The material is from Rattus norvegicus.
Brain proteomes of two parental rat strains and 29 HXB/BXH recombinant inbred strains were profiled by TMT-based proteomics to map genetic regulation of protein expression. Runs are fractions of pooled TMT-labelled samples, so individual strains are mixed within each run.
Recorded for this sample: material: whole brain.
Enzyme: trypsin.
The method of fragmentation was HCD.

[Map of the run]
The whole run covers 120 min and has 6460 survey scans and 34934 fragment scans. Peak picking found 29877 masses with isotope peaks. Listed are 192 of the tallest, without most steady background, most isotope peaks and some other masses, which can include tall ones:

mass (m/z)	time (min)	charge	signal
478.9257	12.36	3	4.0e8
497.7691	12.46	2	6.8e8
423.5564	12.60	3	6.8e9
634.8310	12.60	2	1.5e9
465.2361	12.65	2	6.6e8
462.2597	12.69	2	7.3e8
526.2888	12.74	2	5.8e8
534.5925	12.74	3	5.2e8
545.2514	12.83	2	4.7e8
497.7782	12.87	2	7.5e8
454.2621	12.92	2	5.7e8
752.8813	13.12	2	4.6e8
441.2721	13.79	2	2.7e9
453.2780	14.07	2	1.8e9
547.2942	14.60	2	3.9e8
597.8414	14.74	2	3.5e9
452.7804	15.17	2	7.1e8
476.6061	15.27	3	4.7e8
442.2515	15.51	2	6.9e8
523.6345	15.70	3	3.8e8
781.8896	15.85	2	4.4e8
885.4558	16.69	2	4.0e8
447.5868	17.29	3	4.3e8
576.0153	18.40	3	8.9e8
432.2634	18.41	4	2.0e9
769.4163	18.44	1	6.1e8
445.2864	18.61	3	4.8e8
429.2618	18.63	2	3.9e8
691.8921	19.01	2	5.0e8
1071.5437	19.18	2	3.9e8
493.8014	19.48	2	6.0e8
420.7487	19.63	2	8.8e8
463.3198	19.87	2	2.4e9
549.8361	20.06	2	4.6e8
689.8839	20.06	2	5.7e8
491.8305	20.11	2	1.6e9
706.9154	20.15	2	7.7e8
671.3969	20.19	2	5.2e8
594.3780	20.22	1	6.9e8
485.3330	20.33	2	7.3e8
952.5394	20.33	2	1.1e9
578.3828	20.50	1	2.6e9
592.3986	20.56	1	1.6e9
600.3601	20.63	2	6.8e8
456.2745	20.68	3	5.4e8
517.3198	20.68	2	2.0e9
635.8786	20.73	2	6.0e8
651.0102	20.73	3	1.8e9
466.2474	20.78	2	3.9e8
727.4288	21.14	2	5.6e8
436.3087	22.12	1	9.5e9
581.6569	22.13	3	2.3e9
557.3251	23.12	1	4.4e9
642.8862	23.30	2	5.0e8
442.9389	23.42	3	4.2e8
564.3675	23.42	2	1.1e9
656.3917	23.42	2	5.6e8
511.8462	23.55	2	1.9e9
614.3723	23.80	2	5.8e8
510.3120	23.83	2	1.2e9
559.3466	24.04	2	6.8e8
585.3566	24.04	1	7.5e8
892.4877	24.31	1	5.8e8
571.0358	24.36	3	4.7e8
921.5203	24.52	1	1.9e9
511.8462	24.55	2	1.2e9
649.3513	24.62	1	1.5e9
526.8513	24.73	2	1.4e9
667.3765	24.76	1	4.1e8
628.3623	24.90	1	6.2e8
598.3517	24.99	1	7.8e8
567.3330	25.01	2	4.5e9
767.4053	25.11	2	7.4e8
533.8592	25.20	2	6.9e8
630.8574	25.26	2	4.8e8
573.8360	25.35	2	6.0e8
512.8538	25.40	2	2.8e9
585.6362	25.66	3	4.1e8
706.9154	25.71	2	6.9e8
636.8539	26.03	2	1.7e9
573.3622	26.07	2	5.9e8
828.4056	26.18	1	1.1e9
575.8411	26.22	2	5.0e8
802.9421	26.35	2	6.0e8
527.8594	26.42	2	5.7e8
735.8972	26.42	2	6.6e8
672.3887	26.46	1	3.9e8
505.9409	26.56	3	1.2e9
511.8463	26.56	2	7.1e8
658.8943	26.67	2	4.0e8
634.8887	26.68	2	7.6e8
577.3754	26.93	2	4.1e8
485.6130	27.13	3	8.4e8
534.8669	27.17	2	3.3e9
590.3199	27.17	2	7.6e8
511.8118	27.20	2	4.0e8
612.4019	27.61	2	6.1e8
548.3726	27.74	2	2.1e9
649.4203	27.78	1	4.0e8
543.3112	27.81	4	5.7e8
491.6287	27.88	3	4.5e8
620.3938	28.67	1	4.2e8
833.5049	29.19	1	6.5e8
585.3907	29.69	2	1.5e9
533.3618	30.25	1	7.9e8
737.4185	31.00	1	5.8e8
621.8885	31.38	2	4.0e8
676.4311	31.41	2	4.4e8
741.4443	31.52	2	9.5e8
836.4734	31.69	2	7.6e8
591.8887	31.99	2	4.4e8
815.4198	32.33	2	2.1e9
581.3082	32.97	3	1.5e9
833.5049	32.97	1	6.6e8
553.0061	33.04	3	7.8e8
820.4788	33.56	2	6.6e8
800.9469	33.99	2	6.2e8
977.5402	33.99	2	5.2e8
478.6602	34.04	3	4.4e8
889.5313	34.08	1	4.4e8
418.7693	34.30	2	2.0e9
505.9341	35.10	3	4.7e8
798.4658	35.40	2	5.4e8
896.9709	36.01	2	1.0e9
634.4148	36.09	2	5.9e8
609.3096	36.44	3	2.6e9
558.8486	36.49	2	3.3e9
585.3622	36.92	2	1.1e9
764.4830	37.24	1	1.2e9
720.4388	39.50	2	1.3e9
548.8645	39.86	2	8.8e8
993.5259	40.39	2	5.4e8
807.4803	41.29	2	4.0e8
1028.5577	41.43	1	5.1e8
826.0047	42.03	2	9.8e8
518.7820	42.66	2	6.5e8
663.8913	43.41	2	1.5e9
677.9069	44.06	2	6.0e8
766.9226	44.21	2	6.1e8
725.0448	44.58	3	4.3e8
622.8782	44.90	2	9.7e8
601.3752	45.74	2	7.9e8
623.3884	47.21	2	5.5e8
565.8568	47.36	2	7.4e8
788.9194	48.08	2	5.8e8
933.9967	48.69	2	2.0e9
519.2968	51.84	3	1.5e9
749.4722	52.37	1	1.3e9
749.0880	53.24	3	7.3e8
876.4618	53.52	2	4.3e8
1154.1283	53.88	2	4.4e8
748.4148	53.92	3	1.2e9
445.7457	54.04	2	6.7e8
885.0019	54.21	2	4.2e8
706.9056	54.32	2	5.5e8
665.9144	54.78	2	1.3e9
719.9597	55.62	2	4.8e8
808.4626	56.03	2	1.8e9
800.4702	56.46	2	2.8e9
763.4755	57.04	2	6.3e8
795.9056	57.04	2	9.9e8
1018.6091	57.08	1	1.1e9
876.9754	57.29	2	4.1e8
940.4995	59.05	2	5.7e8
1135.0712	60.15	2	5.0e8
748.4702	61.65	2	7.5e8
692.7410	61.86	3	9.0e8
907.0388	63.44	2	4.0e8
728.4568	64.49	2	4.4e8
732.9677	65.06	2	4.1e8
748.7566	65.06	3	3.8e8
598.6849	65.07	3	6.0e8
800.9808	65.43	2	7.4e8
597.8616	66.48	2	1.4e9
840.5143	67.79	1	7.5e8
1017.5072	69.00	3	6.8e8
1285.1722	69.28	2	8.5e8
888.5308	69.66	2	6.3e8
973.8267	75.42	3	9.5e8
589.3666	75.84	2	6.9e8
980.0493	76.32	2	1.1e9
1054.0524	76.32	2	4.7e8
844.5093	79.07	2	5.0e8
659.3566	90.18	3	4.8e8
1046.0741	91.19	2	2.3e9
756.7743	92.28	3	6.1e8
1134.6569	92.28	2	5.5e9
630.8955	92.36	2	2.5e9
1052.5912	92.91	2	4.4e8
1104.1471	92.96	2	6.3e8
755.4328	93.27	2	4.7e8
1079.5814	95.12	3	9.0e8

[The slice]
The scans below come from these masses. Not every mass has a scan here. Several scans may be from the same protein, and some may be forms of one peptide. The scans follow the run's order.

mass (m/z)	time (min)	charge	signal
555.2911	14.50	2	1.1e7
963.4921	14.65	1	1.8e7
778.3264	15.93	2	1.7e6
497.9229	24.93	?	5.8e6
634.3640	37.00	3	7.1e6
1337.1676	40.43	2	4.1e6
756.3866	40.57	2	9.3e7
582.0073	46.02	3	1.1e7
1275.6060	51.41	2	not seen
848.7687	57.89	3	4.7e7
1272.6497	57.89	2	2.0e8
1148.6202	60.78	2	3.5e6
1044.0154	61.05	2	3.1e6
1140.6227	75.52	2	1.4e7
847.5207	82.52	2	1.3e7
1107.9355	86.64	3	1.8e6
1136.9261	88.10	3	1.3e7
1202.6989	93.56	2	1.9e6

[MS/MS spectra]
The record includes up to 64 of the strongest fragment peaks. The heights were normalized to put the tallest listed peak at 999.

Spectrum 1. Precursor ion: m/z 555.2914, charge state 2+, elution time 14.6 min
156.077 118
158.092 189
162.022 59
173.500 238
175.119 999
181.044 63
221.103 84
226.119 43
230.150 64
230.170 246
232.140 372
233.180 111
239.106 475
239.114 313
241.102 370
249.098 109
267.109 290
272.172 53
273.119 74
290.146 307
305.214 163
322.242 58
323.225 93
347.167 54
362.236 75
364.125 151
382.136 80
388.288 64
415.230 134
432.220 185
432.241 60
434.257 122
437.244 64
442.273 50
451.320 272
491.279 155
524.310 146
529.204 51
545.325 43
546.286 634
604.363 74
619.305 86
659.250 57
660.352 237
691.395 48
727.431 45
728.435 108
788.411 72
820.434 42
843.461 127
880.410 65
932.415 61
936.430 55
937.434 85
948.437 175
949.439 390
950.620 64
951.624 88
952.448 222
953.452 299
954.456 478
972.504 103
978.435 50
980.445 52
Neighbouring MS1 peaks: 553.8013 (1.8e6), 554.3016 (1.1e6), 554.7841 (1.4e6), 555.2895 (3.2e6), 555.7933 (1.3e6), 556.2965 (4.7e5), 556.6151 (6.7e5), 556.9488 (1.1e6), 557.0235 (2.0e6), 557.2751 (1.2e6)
Fragment ions:
175.119  y1+
290.146  y2+
619.305  y5+
362.236  b1+
491.279  b2+
604.363  b3+
691.395  b4+
820.434  b5+
158.092  y1-NH3+
273.119  y2-NH3+
546.286  parent-H2O++
305.214  tag ion
Proposed peptides: {"(tmtpro)-GELSEDR": 0.95}
Source protein: UPF2, regulator of nonsense mediated mRNA decay (Upf2, A0ABK0L3P4)

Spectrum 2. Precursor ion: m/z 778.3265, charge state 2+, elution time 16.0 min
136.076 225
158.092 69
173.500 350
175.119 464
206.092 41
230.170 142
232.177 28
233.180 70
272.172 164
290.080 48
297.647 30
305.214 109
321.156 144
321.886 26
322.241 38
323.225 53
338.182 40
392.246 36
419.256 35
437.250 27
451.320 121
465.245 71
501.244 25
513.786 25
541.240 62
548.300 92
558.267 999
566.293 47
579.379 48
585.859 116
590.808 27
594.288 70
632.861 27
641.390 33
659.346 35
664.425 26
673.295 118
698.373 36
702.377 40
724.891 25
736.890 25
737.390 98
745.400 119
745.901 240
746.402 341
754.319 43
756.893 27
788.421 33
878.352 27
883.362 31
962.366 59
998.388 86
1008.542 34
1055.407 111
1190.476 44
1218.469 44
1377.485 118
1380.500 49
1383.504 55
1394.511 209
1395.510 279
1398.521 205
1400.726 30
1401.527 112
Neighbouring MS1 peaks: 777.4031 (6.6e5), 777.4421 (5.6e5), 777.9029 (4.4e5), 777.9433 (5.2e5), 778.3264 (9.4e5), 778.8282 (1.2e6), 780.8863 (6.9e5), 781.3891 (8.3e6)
Fragment ions:
175.119  y1+
338.182  y2+
501.244  y3+
558.267  y4+
673.295  y5+
962.366  y7+
465.245  b1+
594.288  b2+
754.319  b3+
883.362  b4+
998.388  b5+
1055.407  b6+
1218.469  b7+
158.092  y1-NH3+
321.156  y2-NH3+
541.240  y4-NH3+
437.250  a1+
566.293  a2+
1190.476  a7+
290.080  internal EC(cam)
136.076  imm. Y
305.214  tag ion
Proposed peptides: {"(tmtpro)-C(cam)EC(cam)EDGYYR": 0.99}
Source protein: Ephrin type-A receptor 7 (Epha7, P54759)

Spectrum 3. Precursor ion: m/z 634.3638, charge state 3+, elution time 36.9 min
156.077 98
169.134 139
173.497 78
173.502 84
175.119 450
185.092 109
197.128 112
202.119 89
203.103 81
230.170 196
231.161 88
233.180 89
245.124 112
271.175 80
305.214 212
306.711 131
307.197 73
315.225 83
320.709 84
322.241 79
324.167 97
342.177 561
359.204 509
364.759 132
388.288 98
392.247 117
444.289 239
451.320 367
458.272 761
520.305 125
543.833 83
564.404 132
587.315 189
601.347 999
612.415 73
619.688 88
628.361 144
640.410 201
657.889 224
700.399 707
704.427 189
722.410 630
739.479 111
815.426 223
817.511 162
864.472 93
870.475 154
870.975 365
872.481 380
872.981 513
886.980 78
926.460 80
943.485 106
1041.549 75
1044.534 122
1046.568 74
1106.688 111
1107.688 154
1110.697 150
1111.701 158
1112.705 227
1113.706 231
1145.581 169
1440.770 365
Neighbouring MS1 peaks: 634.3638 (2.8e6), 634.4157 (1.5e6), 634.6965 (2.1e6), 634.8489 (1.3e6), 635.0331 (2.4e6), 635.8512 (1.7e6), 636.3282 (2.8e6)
Fragment ions:
175.119  y1+
359.204  y3+
458.272  y4+
587.315  y5+
700.399  y6+
815.426  y7+
943.485  y8+
1044.534  y9+
1145.581  y10+
1440.770  y13+
231.161  b1++
543.833  b7++
601.347  b8++
657.889  b9++
722.410  b10++
245.124  y2-NH3+
342.177  y3-NH3+
926.460  y8-NH3+
271.175  b2-NH3++
640.410  b3-NH3+
320.709  b3-NH3++
739.479  b4-NH3+
628.361  parent-H2O+++
169.134  internal PV-CO
185.092  internal PS
197.128  internal PV
203.103  internal TT
305.214  tag ion
Proposed peptides: {"(tmtpro)-RPVVTTQDLEVPSR": 0.99}
Source protein: Microtubule-associated protein 1S (Map1s, P0C5W1)

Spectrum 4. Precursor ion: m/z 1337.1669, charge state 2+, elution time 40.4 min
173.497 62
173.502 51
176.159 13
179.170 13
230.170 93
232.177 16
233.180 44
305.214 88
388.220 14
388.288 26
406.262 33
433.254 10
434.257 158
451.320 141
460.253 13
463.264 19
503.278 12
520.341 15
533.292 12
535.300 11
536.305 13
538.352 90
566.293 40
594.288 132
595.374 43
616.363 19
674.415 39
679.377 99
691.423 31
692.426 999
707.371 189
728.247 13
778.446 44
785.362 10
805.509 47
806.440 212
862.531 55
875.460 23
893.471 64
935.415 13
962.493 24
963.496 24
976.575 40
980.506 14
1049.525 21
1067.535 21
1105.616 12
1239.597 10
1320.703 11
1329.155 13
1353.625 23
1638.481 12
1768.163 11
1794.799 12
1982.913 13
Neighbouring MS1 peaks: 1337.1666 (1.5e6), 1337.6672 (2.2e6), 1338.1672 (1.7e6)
Fragment ions:
451.320  y1+
538.352  y2+
595.374  y3+
692.426  y4+
805.509  y5+
862.531  y6+
976.575  y7+
1105.616  y8+
1320.703  y10+
434.257  b1+
594.288  b2+
707.371  b3+
806.440  b4+
893.471  b5+
980.506  b6+
1067.535  b7+
1353.625  b10+
520.341  y2-H2O+
674.415  y4-H2O+
875.460  b5-H2O+
962.493  b6-H2O+
1049.525  b7-H2O+
406.262  a1+
566.293  a2+
679.377  a3+
778.446  a4+
305.214  tag ion
963.496  b6-H2O+ iso1
Proposed peptides: {"(tmtpro)-EC(cam)LVSSSGNDNTENGLPGSK(tmtpro)": 0.99}
Source protein: Sodium channel regulatory subunit beta-4 (Scn4b, Q7M730)

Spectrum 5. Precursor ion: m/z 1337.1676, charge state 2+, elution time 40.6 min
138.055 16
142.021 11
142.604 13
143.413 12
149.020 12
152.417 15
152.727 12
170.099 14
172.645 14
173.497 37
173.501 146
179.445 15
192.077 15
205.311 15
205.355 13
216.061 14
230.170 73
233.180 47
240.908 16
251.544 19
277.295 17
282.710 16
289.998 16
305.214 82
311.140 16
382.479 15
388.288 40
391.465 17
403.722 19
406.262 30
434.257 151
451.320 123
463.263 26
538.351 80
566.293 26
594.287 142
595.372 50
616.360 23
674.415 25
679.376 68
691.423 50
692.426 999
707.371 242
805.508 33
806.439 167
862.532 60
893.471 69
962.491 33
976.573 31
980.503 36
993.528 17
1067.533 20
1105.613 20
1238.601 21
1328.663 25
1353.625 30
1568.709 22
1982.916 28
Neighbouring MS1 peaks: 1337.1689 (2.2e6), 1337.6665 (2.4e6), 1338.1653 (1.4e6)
The same precursor as scan 4 and at about the same time. The peaks in common include scan 4's y1+, y2+, y3+, y4+, y5+, y6+, y7+ and y8+.
Fragment ions:
451.320  y1+
538.351  y2+
595.372  y3+
692.426  y4+
805.508  y5+
862.532  y6+
976.573  y7+
1105.613  y8+
434.257  b1+
594.287  b2+
707.371  b3+
806.439  b4+
893.471  b5+
980.503  b6+
1067.533  b7+
1238.601  b9+
1353.625  b10+
1568.709  b12+
674.415  y4-H2O+
962.491  b6-H2O+
406.262  a1+
566.293  a2+
679.376  a3+
1328.663  parent-NH3++
305.214  tag ion
Proposed peptides: {"(tmtpro)-EC(cam)LVSSSGNDNTENGLPGSK(tmtpro)": 0.99}
Source protein: Sodium channel regulatory subunit beta-4 (Scn4b, Q7M730)

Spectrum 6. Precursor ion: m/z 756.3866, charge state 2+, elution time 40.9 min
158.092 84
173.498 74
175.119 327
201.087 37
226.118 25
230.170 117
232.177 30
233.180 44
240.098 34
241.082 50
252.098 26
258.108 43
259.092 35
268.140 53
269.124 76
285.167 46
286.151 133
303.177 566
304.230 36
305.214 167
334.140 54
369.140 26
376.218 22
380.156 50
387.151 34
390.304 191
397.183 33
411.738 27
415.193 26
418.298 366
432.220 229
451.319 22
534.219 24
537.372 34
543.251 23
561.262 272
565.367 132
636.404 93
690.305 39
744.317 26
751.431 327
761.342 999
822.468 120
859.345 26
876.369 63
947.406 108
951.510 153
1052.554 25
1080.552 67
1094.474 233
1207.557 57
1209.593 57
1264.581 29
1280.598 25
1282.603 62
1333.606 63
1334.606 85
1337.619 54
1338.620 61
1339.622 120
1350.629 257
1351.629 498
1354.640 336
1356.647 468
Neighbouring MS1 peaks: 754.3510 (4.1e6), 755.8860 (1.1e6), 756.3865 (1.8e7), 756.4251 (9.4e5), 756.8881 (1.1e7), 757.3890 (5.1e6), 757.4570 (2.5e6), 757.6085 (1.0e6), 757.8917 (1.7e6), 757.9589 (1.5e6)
Fragment ions:
175.119  y1+
303.177  y2+
432.220  y3+
561.262  y4+
690.305  y5+
761.342  y6+
876.369  y7+
947.406  y8+
1094.474  y9+
418.298  b1+
565.367  b2+
636.404  b3+
751.431  b4+
822.468  b5+
951.510  b6+
1080.552  b7+
1209.593  b8+
158.092  y1-NH3+
285.167  y2-H2O+
286.151  y2-NH3+
415.193  y3-NH3+
543.251  y4-H2O+
744.317  y6-NH3+
859.345  y7-NH3+
390.304  a1+
537.372  a2+
1052.554  a7+
201.087  internal AE
240.098  internal EQ-H2O
241.082  internal EE-H2O
258.108  internal EQ
259.092  internal EE
334.140  internal FAD
369.140  internal EEQ-H2O
387.151  internal EEQ
305.214  tag ion
Proposed peptides: {"(tmtpro)-LFADAEEEQR": 0.99}
Source protein: Vesicle-fusing ATPase (Nsf, Q9QUL6)

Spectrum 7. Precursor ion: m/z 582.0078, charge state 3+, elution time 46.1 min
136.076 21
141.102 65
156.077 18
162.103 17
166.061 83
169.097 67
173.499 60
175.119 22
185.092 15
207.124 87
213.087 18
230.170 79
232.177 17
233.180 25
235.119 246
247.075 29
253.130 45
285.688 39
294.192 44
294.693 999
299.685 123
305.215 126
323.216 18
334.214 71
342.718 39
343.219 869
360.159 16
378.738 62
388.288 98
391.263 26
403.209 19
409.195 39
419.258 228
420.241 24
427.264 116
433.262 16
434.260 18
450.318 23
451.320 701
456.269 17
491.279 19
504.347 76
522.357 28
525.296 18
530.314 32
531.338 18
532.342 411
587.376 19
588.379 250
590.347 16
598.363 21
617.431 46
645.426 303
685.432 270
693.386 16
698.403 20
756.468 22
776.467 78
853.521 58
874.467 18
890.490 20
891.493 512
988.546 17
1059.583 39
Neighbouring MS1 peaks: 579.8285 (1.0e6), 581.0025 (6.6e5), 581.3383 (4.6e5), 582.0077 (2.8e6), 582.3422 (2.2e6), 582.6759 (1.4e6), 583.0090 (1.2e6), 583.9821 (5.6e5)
Fragment ions:
451.320  y1+
588.379  y2+
294.693  y2++
685.432  y3+
343.219  y3++
756.468  y4+
378.738  y4++
853.521  y5+
427.264  y5++
419.258  b1+
532.342  b2+
645.426  b3+
776.467  b4+
891.493  b5+
988.546  b6+
1059.583  b7+
874.467  b5-NH3+
391.263  a1+
504.347  a2+
617.431  a3+
141.102  internal PA-CO
169.097  internal PA
185.092  internal DP-CO
207.124  internal PH-CO
213.087  internal DP
235.119  internal PH
247.075  internal MD
360.159  internal LMD
403.209  internal PAPH
305.215  tag ion
Proposed peptides: {"(tmtpro)-NLLMDPAPHK(tmtpro)": 0.99}
Source protein: Microtubule-associated protein 1S (Map1s, P0C5W1)

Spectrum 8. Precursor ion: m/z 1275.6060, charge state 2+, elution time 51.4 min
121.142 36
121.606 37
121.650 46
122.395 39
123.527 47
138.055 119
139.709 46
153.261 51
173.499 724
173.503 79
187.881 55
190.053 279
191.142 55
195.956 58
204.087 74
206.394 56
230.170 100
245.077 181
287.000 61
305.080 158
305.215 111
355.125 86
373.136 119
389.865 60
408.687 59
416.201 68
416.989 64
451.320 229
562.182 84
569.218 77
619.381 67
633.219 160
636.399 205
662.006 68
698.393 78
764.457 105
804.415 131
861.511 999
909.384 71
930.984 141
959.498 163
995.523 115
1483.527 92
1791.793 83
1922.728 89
Fragment ions:
451.320  y1+
636.399  y4+
764.457  y6+
861.511  y7+
804.415  y13++
930.984  y16++
959.498  y17++
190.053  b1+
305.080  b2+
562.182  b4+
633.219  b5+
569.218  b5-CH4SO+
245.077  internal DE
355.125  internal DEQ-H2O
373.136  internal DEQ
305.215  tag ion
Proposed peptides: {"(ac)-M(ox)DEQAGPGVFFSNNHPGAGGAK(tmtpro)": 0.90}
Source protein: Striatin (Strn, P70483)

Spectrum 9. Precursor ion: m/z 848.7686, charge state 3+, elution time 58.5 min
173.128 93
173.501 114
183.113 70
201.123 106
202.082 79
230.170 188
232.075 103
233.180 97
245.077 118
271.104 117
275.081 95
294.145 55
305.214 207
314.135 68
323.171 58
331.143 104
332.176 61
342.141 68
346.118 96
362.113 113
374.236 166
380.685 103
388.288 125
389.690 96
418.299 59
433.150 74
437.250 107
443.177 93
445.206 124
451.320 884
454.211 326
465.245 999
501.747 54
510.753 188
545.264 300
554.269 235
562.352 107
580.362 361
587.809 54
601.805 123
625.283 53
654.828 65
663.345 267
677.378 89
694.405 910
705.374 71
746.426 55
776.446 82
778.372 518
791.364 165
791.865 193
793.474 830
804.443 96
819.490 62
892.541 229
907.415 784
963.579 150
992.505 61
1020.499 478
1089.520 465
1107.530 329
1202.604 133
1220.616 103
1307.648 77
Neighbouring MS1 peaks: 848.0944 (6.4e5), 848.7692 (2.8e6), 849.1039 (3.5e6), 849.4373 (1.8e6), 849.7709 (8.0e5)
Fragment ions:
451.320  y1+
580.362  y2+
694.405  y3+
793.474  y4+
892.541  y5+
963.579  y6+
465.245  b1+
663.345  b3+
778.372  b4+
907.415  b5+
1020.499  b6+
1107.530  b7+
1220.616  b8+
1307.648  b9+
562.352  y2-H2O+
677.378  y3-NH3+
776.446  y4-NH3+
1089.520  b7-H2O+
1202.604  b8-H2O+
437.250  a1+
992.505  a6+
173.128  internal LS-CO
183.113  internal LS-H2O
201.123  internal LS
202.082  internal SN
232.075  internal C(cam)A
245.077  internal DE
275.081  internal NC(cam)
314.135  internal PTD
331.143  internal C(cam)AV
346.118  internal NC(cam)A
362.113  internal SNC(cam)
433.150  internal SNC(cam)A
443.177  internal PTDE
305.214  tag ion
Proposed peptides: {"(tmtpro)-C(cam)PTDELSLSNC(cam)AVVNEK(tmtpro)": 0.99}
Source protein: Vesicle-fusing ATPase (Nsf, Q9QUL6)

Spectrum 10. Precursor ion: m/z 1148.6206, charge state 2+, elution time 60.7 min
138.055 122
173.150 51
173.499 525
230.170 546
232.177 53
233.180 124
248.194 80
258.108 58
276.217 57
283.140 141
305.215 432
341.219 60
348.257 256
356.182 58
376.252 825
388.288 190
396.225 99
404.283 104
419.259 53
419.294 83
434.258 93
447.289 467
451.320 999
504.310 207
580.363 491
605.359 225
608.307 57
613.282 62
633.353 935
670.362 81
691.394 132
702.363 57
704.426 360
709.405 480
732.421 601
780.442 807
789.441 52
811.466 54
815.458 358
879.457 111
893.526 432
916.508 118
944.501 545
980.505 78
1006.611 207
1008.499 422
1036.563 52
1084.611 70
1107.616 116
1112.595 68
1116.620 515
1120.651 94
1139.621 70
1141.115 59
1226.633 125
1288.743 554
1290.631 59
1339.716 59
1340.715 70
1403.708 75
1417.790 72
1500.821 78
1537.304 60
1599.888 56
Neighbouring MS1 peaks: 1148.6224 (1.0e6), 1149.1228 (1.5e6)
Fragment ions:
451.320  y1+
580.363  y2+
709.405  y3+
780.442  y4+
893.526  y5+
1006.611  y6+
1120.651  y7+
1288.743  y9+
1417.790  y10+
376.252  b1+
447.289  b2+
504.310  b3+
633.353  b4+
732.421  b5+
879.457  b6+
1008.499  b7+
1290.631  b10+
1403.708  b11+
691.394  y3-H2O+
1500.821  y11-CH4SO+
1599.888  y12-CH4SO+
815.458  b6-CH4SO+
944.501  b7-CH4SO+
1112.595  b9-CH4SO+
1226.633  b10-CH4SO+
1339.716  b11-CH4SO+
348.257  a1+
419.294  a2+
605.359  a4+
704.426  a5+
980.505  a7+
1116.620  parent-CH4SO++
1139.621  parent-H2O++
258.108  internal AGE
283.140  internal PAN
341.219  internal NLL
396.225  internal PANL
305.215  tag ion
1340.715  b11-CH4SO+ iso1
Proposed peptides: {"(tmtpro)-AAGEVM(ox)EPANLLAEEK(tmtpro)": 0.99}
Source protein: V-type proton ATPase subunit D (Atp6v1d, A0A8I6A161)

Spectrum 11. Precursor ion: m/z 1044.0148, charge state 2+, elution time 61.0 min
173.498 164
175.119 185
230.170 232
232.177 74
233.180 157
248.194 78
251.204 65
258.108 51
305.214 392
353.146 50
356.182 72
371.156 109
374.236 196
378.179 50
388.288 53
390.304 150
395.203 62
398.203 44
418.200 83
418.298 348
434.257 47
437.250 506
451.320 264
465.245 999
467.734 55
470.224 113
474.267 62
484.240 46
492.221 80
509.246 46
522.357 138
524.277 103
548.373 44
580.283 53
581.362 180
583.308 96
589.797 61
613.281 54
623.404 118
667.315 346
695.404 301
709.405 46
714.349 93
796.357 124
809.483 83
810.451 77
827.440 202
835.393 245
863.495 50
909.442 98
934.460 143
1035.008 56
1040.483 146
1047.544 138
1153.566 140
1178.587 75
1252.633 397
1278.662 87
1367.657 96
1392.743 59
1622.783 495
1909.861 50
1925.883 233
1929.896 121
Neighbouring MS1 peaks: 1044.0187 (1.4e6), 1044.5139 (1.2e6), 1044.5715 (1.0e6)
Fragment ions:
175.119  y1+
395.203  y3+
509.246  y4+
580.283  y5+
667.315  y6+
796.357  y7+
909.442  y8+
1040.483  y9+
1153.566  y10+
1252.633  y11+
1367.657  y12+
1622.783  y15+
465.245  b1+
835.393  b5+
934.460  b6+
1047.544  b7+
1178.587  b8+
378.179  y3-NH3+
492.221  y4-NH3+
437.250  a1+
1035.008  parent-H2O++
371.156  internal PGTD
470.224  internal PGTDV
583.308  internal PGTDVI
305.214  tag ion
Proposed peptides: {"(tmtpro)-C(cam)PGTDVIMIESANYGR": 0.99}
Source protein: Adhesion G protein-coupled receptor L3 (Adgrl3, Q9Z173)

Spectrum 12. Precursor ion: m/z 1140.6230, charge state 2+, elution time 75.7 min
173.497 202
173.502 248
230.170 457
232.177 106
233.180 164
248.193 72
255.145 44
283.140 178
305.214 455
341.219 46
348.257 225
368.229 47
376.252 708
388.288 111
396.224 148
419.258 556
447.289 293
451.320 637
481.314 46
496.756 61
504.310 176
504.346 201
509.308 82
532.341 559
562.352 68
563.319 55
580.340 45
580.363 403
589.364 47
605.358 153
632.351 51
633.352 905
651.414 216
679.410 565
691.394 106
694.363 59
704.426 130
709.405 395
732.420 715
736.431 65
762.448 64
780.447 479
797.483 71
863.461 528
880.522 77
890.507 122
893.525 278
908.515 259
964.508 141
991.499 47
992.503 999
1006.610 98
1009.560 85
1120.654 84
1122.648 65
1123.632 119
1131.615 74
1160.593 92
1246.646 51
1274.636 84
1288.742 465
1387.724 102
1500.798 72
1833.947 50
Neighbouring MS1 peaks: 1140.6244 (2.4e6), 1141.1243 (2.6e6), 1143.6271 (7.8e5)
Against scan 10, this peptide measures about 16.00 Da lighter. Shared peaks include that scan's y1+, y2+, y3+, y4+, y5+, y6+, y7+ and y9+. Shifted by that mass: that scan's b6+ to 863.461, b7+ to 992.503, b10+ to 1274.636, b11+ to 1387.724.
Fragment ions:
451.320  y1+
580.363  y2+
709.405  y3+
780.447  y4+
893.525  y5+
1006.610  y6+
1120.654  y7+
1288.742  y9+
1833.947  y14+
376.252  b1+
447.289  b2+
504.310  b3+
633.352  b4+
732.420  b5+
863.461  b6+
992.503  b7+
1160.593  b9+
1274.636  b10+
1387.724  b11+
1500.798  b12+
562.352  y2-H2O+
691.394  y3-H2O+
348.257  a1+
605.358  a4+
704.426  a5+
964.508  a7+
1246.646  a10+
1131.615  parent-H2O++
283.140  internal PAN
341.219  internal NLL
396.224  internal PANL
509.308  internal PANLL
305.214  tag ion
Proposed peptides: {"(tmtpro)-AAGEVMEPANLLAEEK(tmtpro)": 0.99}
Source protein: V-type proton ATPase subunit D (Atp6v1d, A0A8I6A161)

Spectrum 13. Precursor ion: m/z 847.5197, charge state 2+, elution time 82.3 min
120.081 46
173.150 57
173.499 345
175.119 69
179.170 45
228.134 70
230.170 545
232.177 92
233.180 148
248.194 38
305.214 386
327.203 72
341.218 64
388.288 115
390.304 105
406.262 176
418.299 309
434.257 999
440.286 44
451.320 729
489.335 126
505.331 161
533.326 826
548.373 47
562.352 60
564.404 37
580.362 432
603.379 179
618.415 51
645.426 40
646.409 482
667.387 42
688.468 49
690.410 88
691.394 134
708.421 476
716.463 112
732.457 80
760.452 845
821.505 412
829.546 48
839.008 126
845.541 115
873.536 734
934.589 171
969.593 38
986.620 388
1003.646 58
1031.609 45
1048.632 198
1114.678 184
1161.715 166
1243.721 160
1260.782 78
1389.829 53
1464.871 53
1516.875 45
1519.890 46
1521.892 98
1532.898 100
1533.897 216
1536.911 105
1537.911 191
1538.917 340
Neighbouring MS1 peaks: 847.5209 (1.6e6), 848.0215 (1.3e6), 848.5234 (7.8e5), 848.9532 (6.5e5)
Fragment ions:
451.320  y1+
580.362  y2+
708.421  y3+
821.505  y4+
934.589  y5+
1048.632  y6+
1161.715  y7+
1260.782  y8+
434.257  b1+
533.326  b2+
646.409  b3+
760.452  b4+
873.536  b5+
986.620  b6+
1114.678  b7+
1243.721  b8+
562.352  y2-H2O+
690.410  y3-H2O+
691.394  y3-NH3+
1031.609  y6-NH3+
969.593  b6-NH3+
406.262  a1+
505.331  a2+
618.415  a3+
732.457  a4+
845.541  a5+
839.008  parent-NH3++
228.134  internal LN
327.203  internal VLN
341.218  internal LNL
440.286  internal VLNL
305.214  tag ion
Proposed peptides: {"(tmtpro)-EVLNLLQEK(tmtpro)": 0.99}
Source protein: Monofunctional C1-tetrahydrofolate synthase, mitochondrial (Mthfd1l, B2GUZ3)

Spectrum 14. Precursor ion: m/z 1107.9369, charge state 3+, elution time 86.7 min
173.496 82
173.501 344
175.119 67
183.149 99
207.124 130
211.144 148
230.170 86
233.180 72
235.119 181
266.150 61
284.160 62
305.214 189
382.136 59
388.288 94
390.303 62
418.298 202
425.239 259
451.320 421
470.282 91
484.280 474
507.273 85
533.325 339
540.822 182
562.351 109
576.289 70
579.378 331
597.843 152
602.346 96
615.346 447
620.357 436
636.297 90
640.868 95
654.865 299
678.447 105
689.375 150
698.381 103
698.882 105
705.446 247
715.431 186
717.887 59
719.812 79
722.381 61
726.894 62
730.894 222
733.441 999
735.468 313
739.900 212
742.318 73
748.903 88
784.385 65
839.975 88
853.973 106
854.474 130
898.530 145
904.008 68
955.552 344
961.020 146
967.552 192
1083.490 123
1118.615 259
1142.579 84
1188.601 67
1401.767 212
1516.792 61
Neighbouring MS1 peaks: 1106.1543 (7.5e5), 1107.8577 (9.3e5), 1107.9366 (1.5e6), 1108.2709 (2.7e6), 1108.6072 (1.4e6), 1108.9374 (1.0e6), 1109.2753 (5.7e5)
Fragment ions:
451.320  y1+
579.378  y2+
678.447  y3+
735.468  y4+
898.530  y5+
955.552  y6+
1118.615  y7+
1401.767  y10+
1516.792  y11+
418.298  b1+
533.325  b2+
620.357  b3+
733.441  b4+
967.552  b6+
484.280  b6++
540.822  b7++
597.843  b8++
654.865  b9++
698.381  b10++
748.903  b11++
853.973  b13++
961.020  b15++
562.351  y2-NH3+
602.346  b3-H2O+
715.431  b4-H2O+
689.375  b10-H2O++
739.900  b11-H2O++
390.303  a1+
705.446  a4+
183.149  internal IP-CO
207.124  internal PH-CO
211.144  internal IP
235.119  internal PH
266.150  internal PSV-H2O
284.160  internal PSV
425.239  internal PLVD
576.289  internal PHLNN
305.214  tag ion
698.882  b10++ iso1
854.474  b13++ iso1
Proposed peptides: {"(tmtpro)-IDSIPHLNNSTPLVDPSVYGYGVQK(tmtpro)": 0.99}
Source protein: Far upstream element binding protein 3 (Fubp3, G3V829)

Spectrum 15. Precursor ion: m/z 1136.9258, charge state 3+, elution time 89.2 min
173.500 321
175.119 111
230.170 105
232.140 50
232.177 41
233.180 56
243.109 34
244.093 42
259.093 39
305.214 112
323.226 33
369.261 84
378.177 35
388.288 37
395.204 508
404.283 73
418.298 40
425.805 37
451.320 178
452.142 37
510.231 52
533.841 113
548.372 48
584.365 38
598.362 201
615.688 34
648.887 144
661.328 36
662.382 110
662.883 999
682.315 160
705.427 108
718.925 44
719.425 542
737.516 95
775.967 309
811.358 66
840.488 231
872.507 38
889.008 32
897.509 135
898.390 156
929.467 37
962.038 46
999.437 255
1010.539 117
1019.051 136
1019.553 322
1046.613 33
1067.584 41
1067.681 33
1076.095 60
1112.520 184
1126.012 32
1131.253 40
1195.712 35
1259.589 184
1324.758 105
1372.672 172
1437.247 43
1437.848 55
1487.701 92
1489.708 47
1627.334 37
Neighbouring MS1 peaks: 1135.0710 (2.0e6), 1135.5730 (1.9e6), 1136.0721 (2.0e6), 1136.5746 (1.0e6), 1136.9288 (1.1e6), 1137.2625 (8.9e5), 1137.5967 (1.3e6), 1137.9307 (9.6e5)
Fragment ions:
175.119  y1+
232.140  y2+
395.204  y3+
510.231  y4+
682.315  y6+
811.358  y7+
898.390  y8+
999.437  y9+
1112.520  y10+
1259.589  y11+
1372.672  y12+
1487.701  y13+
737.516  b1+
369.261  b1++
425.805  b2++
533.841  b4++
1195.712  b5+
598.362  b5++
1324.758  b6+
662.883  b6++
1437.848  b7+
719.425  b7++
775.967  b8++
840.488  b9++
897.509  b10++
1019.051  b12++
378.177  y3-NH3+
1010.539  b12-NH3++
1131.253  parent-NH3+++
243.109  internal NQ
244.093  internal EN
259.093  internal EE
305.214  tag ion
1019.553  b12++ iso1
Proposed peptides: {"(tmtpro)-K(tmtpro)LSEEEILENQDLFLTSEATDYGR": 0.99}
Source protein: Reticulocalbin-2 (Rcn2, Q62703)

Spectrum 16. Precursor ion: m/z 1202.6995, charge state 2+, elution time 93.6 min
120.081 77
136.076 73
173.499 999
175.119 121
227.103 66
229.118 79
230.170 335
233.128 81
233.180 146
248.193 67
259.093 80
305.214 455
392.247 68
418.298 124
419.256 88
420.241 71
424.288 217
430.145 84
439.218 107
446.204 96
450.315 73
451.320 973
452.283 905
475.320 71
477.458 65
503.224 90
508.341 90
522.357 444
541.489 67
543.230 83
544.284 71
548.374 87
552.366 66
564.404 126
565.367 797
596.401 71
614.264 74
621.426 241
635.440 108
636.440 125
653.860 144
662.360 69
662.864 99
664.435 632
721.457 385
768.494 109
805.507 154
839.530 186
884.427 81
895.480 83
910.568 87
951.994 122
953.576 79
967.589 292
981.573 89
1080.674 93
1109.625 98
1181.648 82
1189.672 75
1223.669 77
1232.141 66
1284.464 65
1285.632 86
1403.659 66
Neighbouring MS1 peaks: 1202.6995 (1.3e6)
Fragment ions:
451.320  y1+
522.357  y2+
621.426  y3+
768.494  y4+
839.530  y5+
910.568  y6+
967.589  y7+
1080.674  y8+
452.283  b1+
565.367  b2+
664.435  b3+
721.457  b4+
981.573  b6+
1109.625  b7+
1223.669  b8+
424.288  a1+
636.440  a3+
953.576  a6+
446.204  internal GPYQ
503.224  internal PYQN
120.081  imm. F
136.076  imm. Y
305.214  tag ion
Proposed peptides: {"(tmtpro)-FLVGPYQNTIGAAFVAK(tmtpro)": 0.99}
Source protein: RAB24, member RAS oncogene family (Rab24, A0A096MKB0)

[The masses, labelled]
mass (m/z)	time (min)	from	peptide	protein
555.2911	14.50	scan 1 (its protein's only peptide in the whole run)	(tmtpro)-GELSEDR	Upf2 (rests on one peptide)
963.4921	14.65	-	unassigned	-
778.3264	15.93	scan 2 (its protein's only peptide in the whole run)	(tmtpro)-C(cam)EC(cam)EDGYYR	Epha7 (rests on one peptide)
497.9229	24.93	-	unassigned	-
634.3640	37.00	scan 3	(tmtpro)-RPVVTTQDLEVPSR	Map1s
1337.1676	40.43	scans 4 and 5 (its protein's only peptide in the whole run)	(tmtpro)-EC(cam)LVSSSGNDNTENGLPGSK(tmtpro)	Scn4b (rests on one peptide)
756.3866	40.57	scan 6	(tmtpro)-LFADAEEEQR	Nsf
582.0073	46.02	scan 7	(tmtpro)-NLLMDPAPHK(tmtpro)	Map1s
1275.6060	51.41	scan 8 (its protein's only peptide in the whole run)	(ac)-M(ox)DEQAGPGVFFSNNHPGAGGAK(tmtpro)	Strn (rests on one peptide)
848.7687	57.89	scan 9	(tmtpro)-C(cam)PTDELSLSNC(cam)AVVNEK(tmtpro)	Nsf
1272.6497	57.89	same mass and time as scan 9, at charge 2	(tmtpro)-C(cam)PTDELSLSNC(cam)AVVNEK(tmtpro)	Nsf
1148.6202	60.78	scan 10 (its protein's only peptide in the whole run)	(tmtpro)-AAGEVM(ox)EPANLLAEEK(tmtpro)	Atp6v1d (rests on one peptide)
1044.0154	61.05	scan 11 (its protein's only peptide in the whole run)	(tmtpro)-C(cam)PGTDVIMIESANYGR	Adgrl3 (rests on one peptide)
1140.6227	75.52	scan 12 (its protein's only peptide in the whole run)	(tmtpro)-AAGEVMEPANLLAEEK(tmtpro)	Atp6v1d (rests on one peptide)
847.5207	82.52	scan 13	(tmtpro)-EVLNLLQEK(tmtpro)	Mthfd1l
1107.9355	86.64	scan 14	(tmtpro)-IDSIPHLNNSTPLVDPSVYGYGVQK(tmtpro)	Fubp3
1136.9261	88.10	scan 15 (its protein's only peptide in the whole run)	(tmtpro)-K(tmtpro)LSEEEILENQDLFLTSEATDYGR	Rcn2 (rests on one peptide)
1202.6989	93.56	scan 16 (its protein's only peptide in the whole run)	(tmtpro)-FLVGPYQNTIGAAFVAK(tmtpro)	Rab24 (rests on one peptide)

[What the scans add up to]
- Scans 3 and 7: 2 peptides of Microtubule-associated protein 1S (Map1s, P0C5W1). These scans cover residues 107-116 and 446-459 of its 972 residues.
- Scans 6 and 9: 2 peptides of Vesicle-fusing ATPase (Nsf, Q9QUL6). These scans cover residues 11-27 and 305-314 of its 744 residues.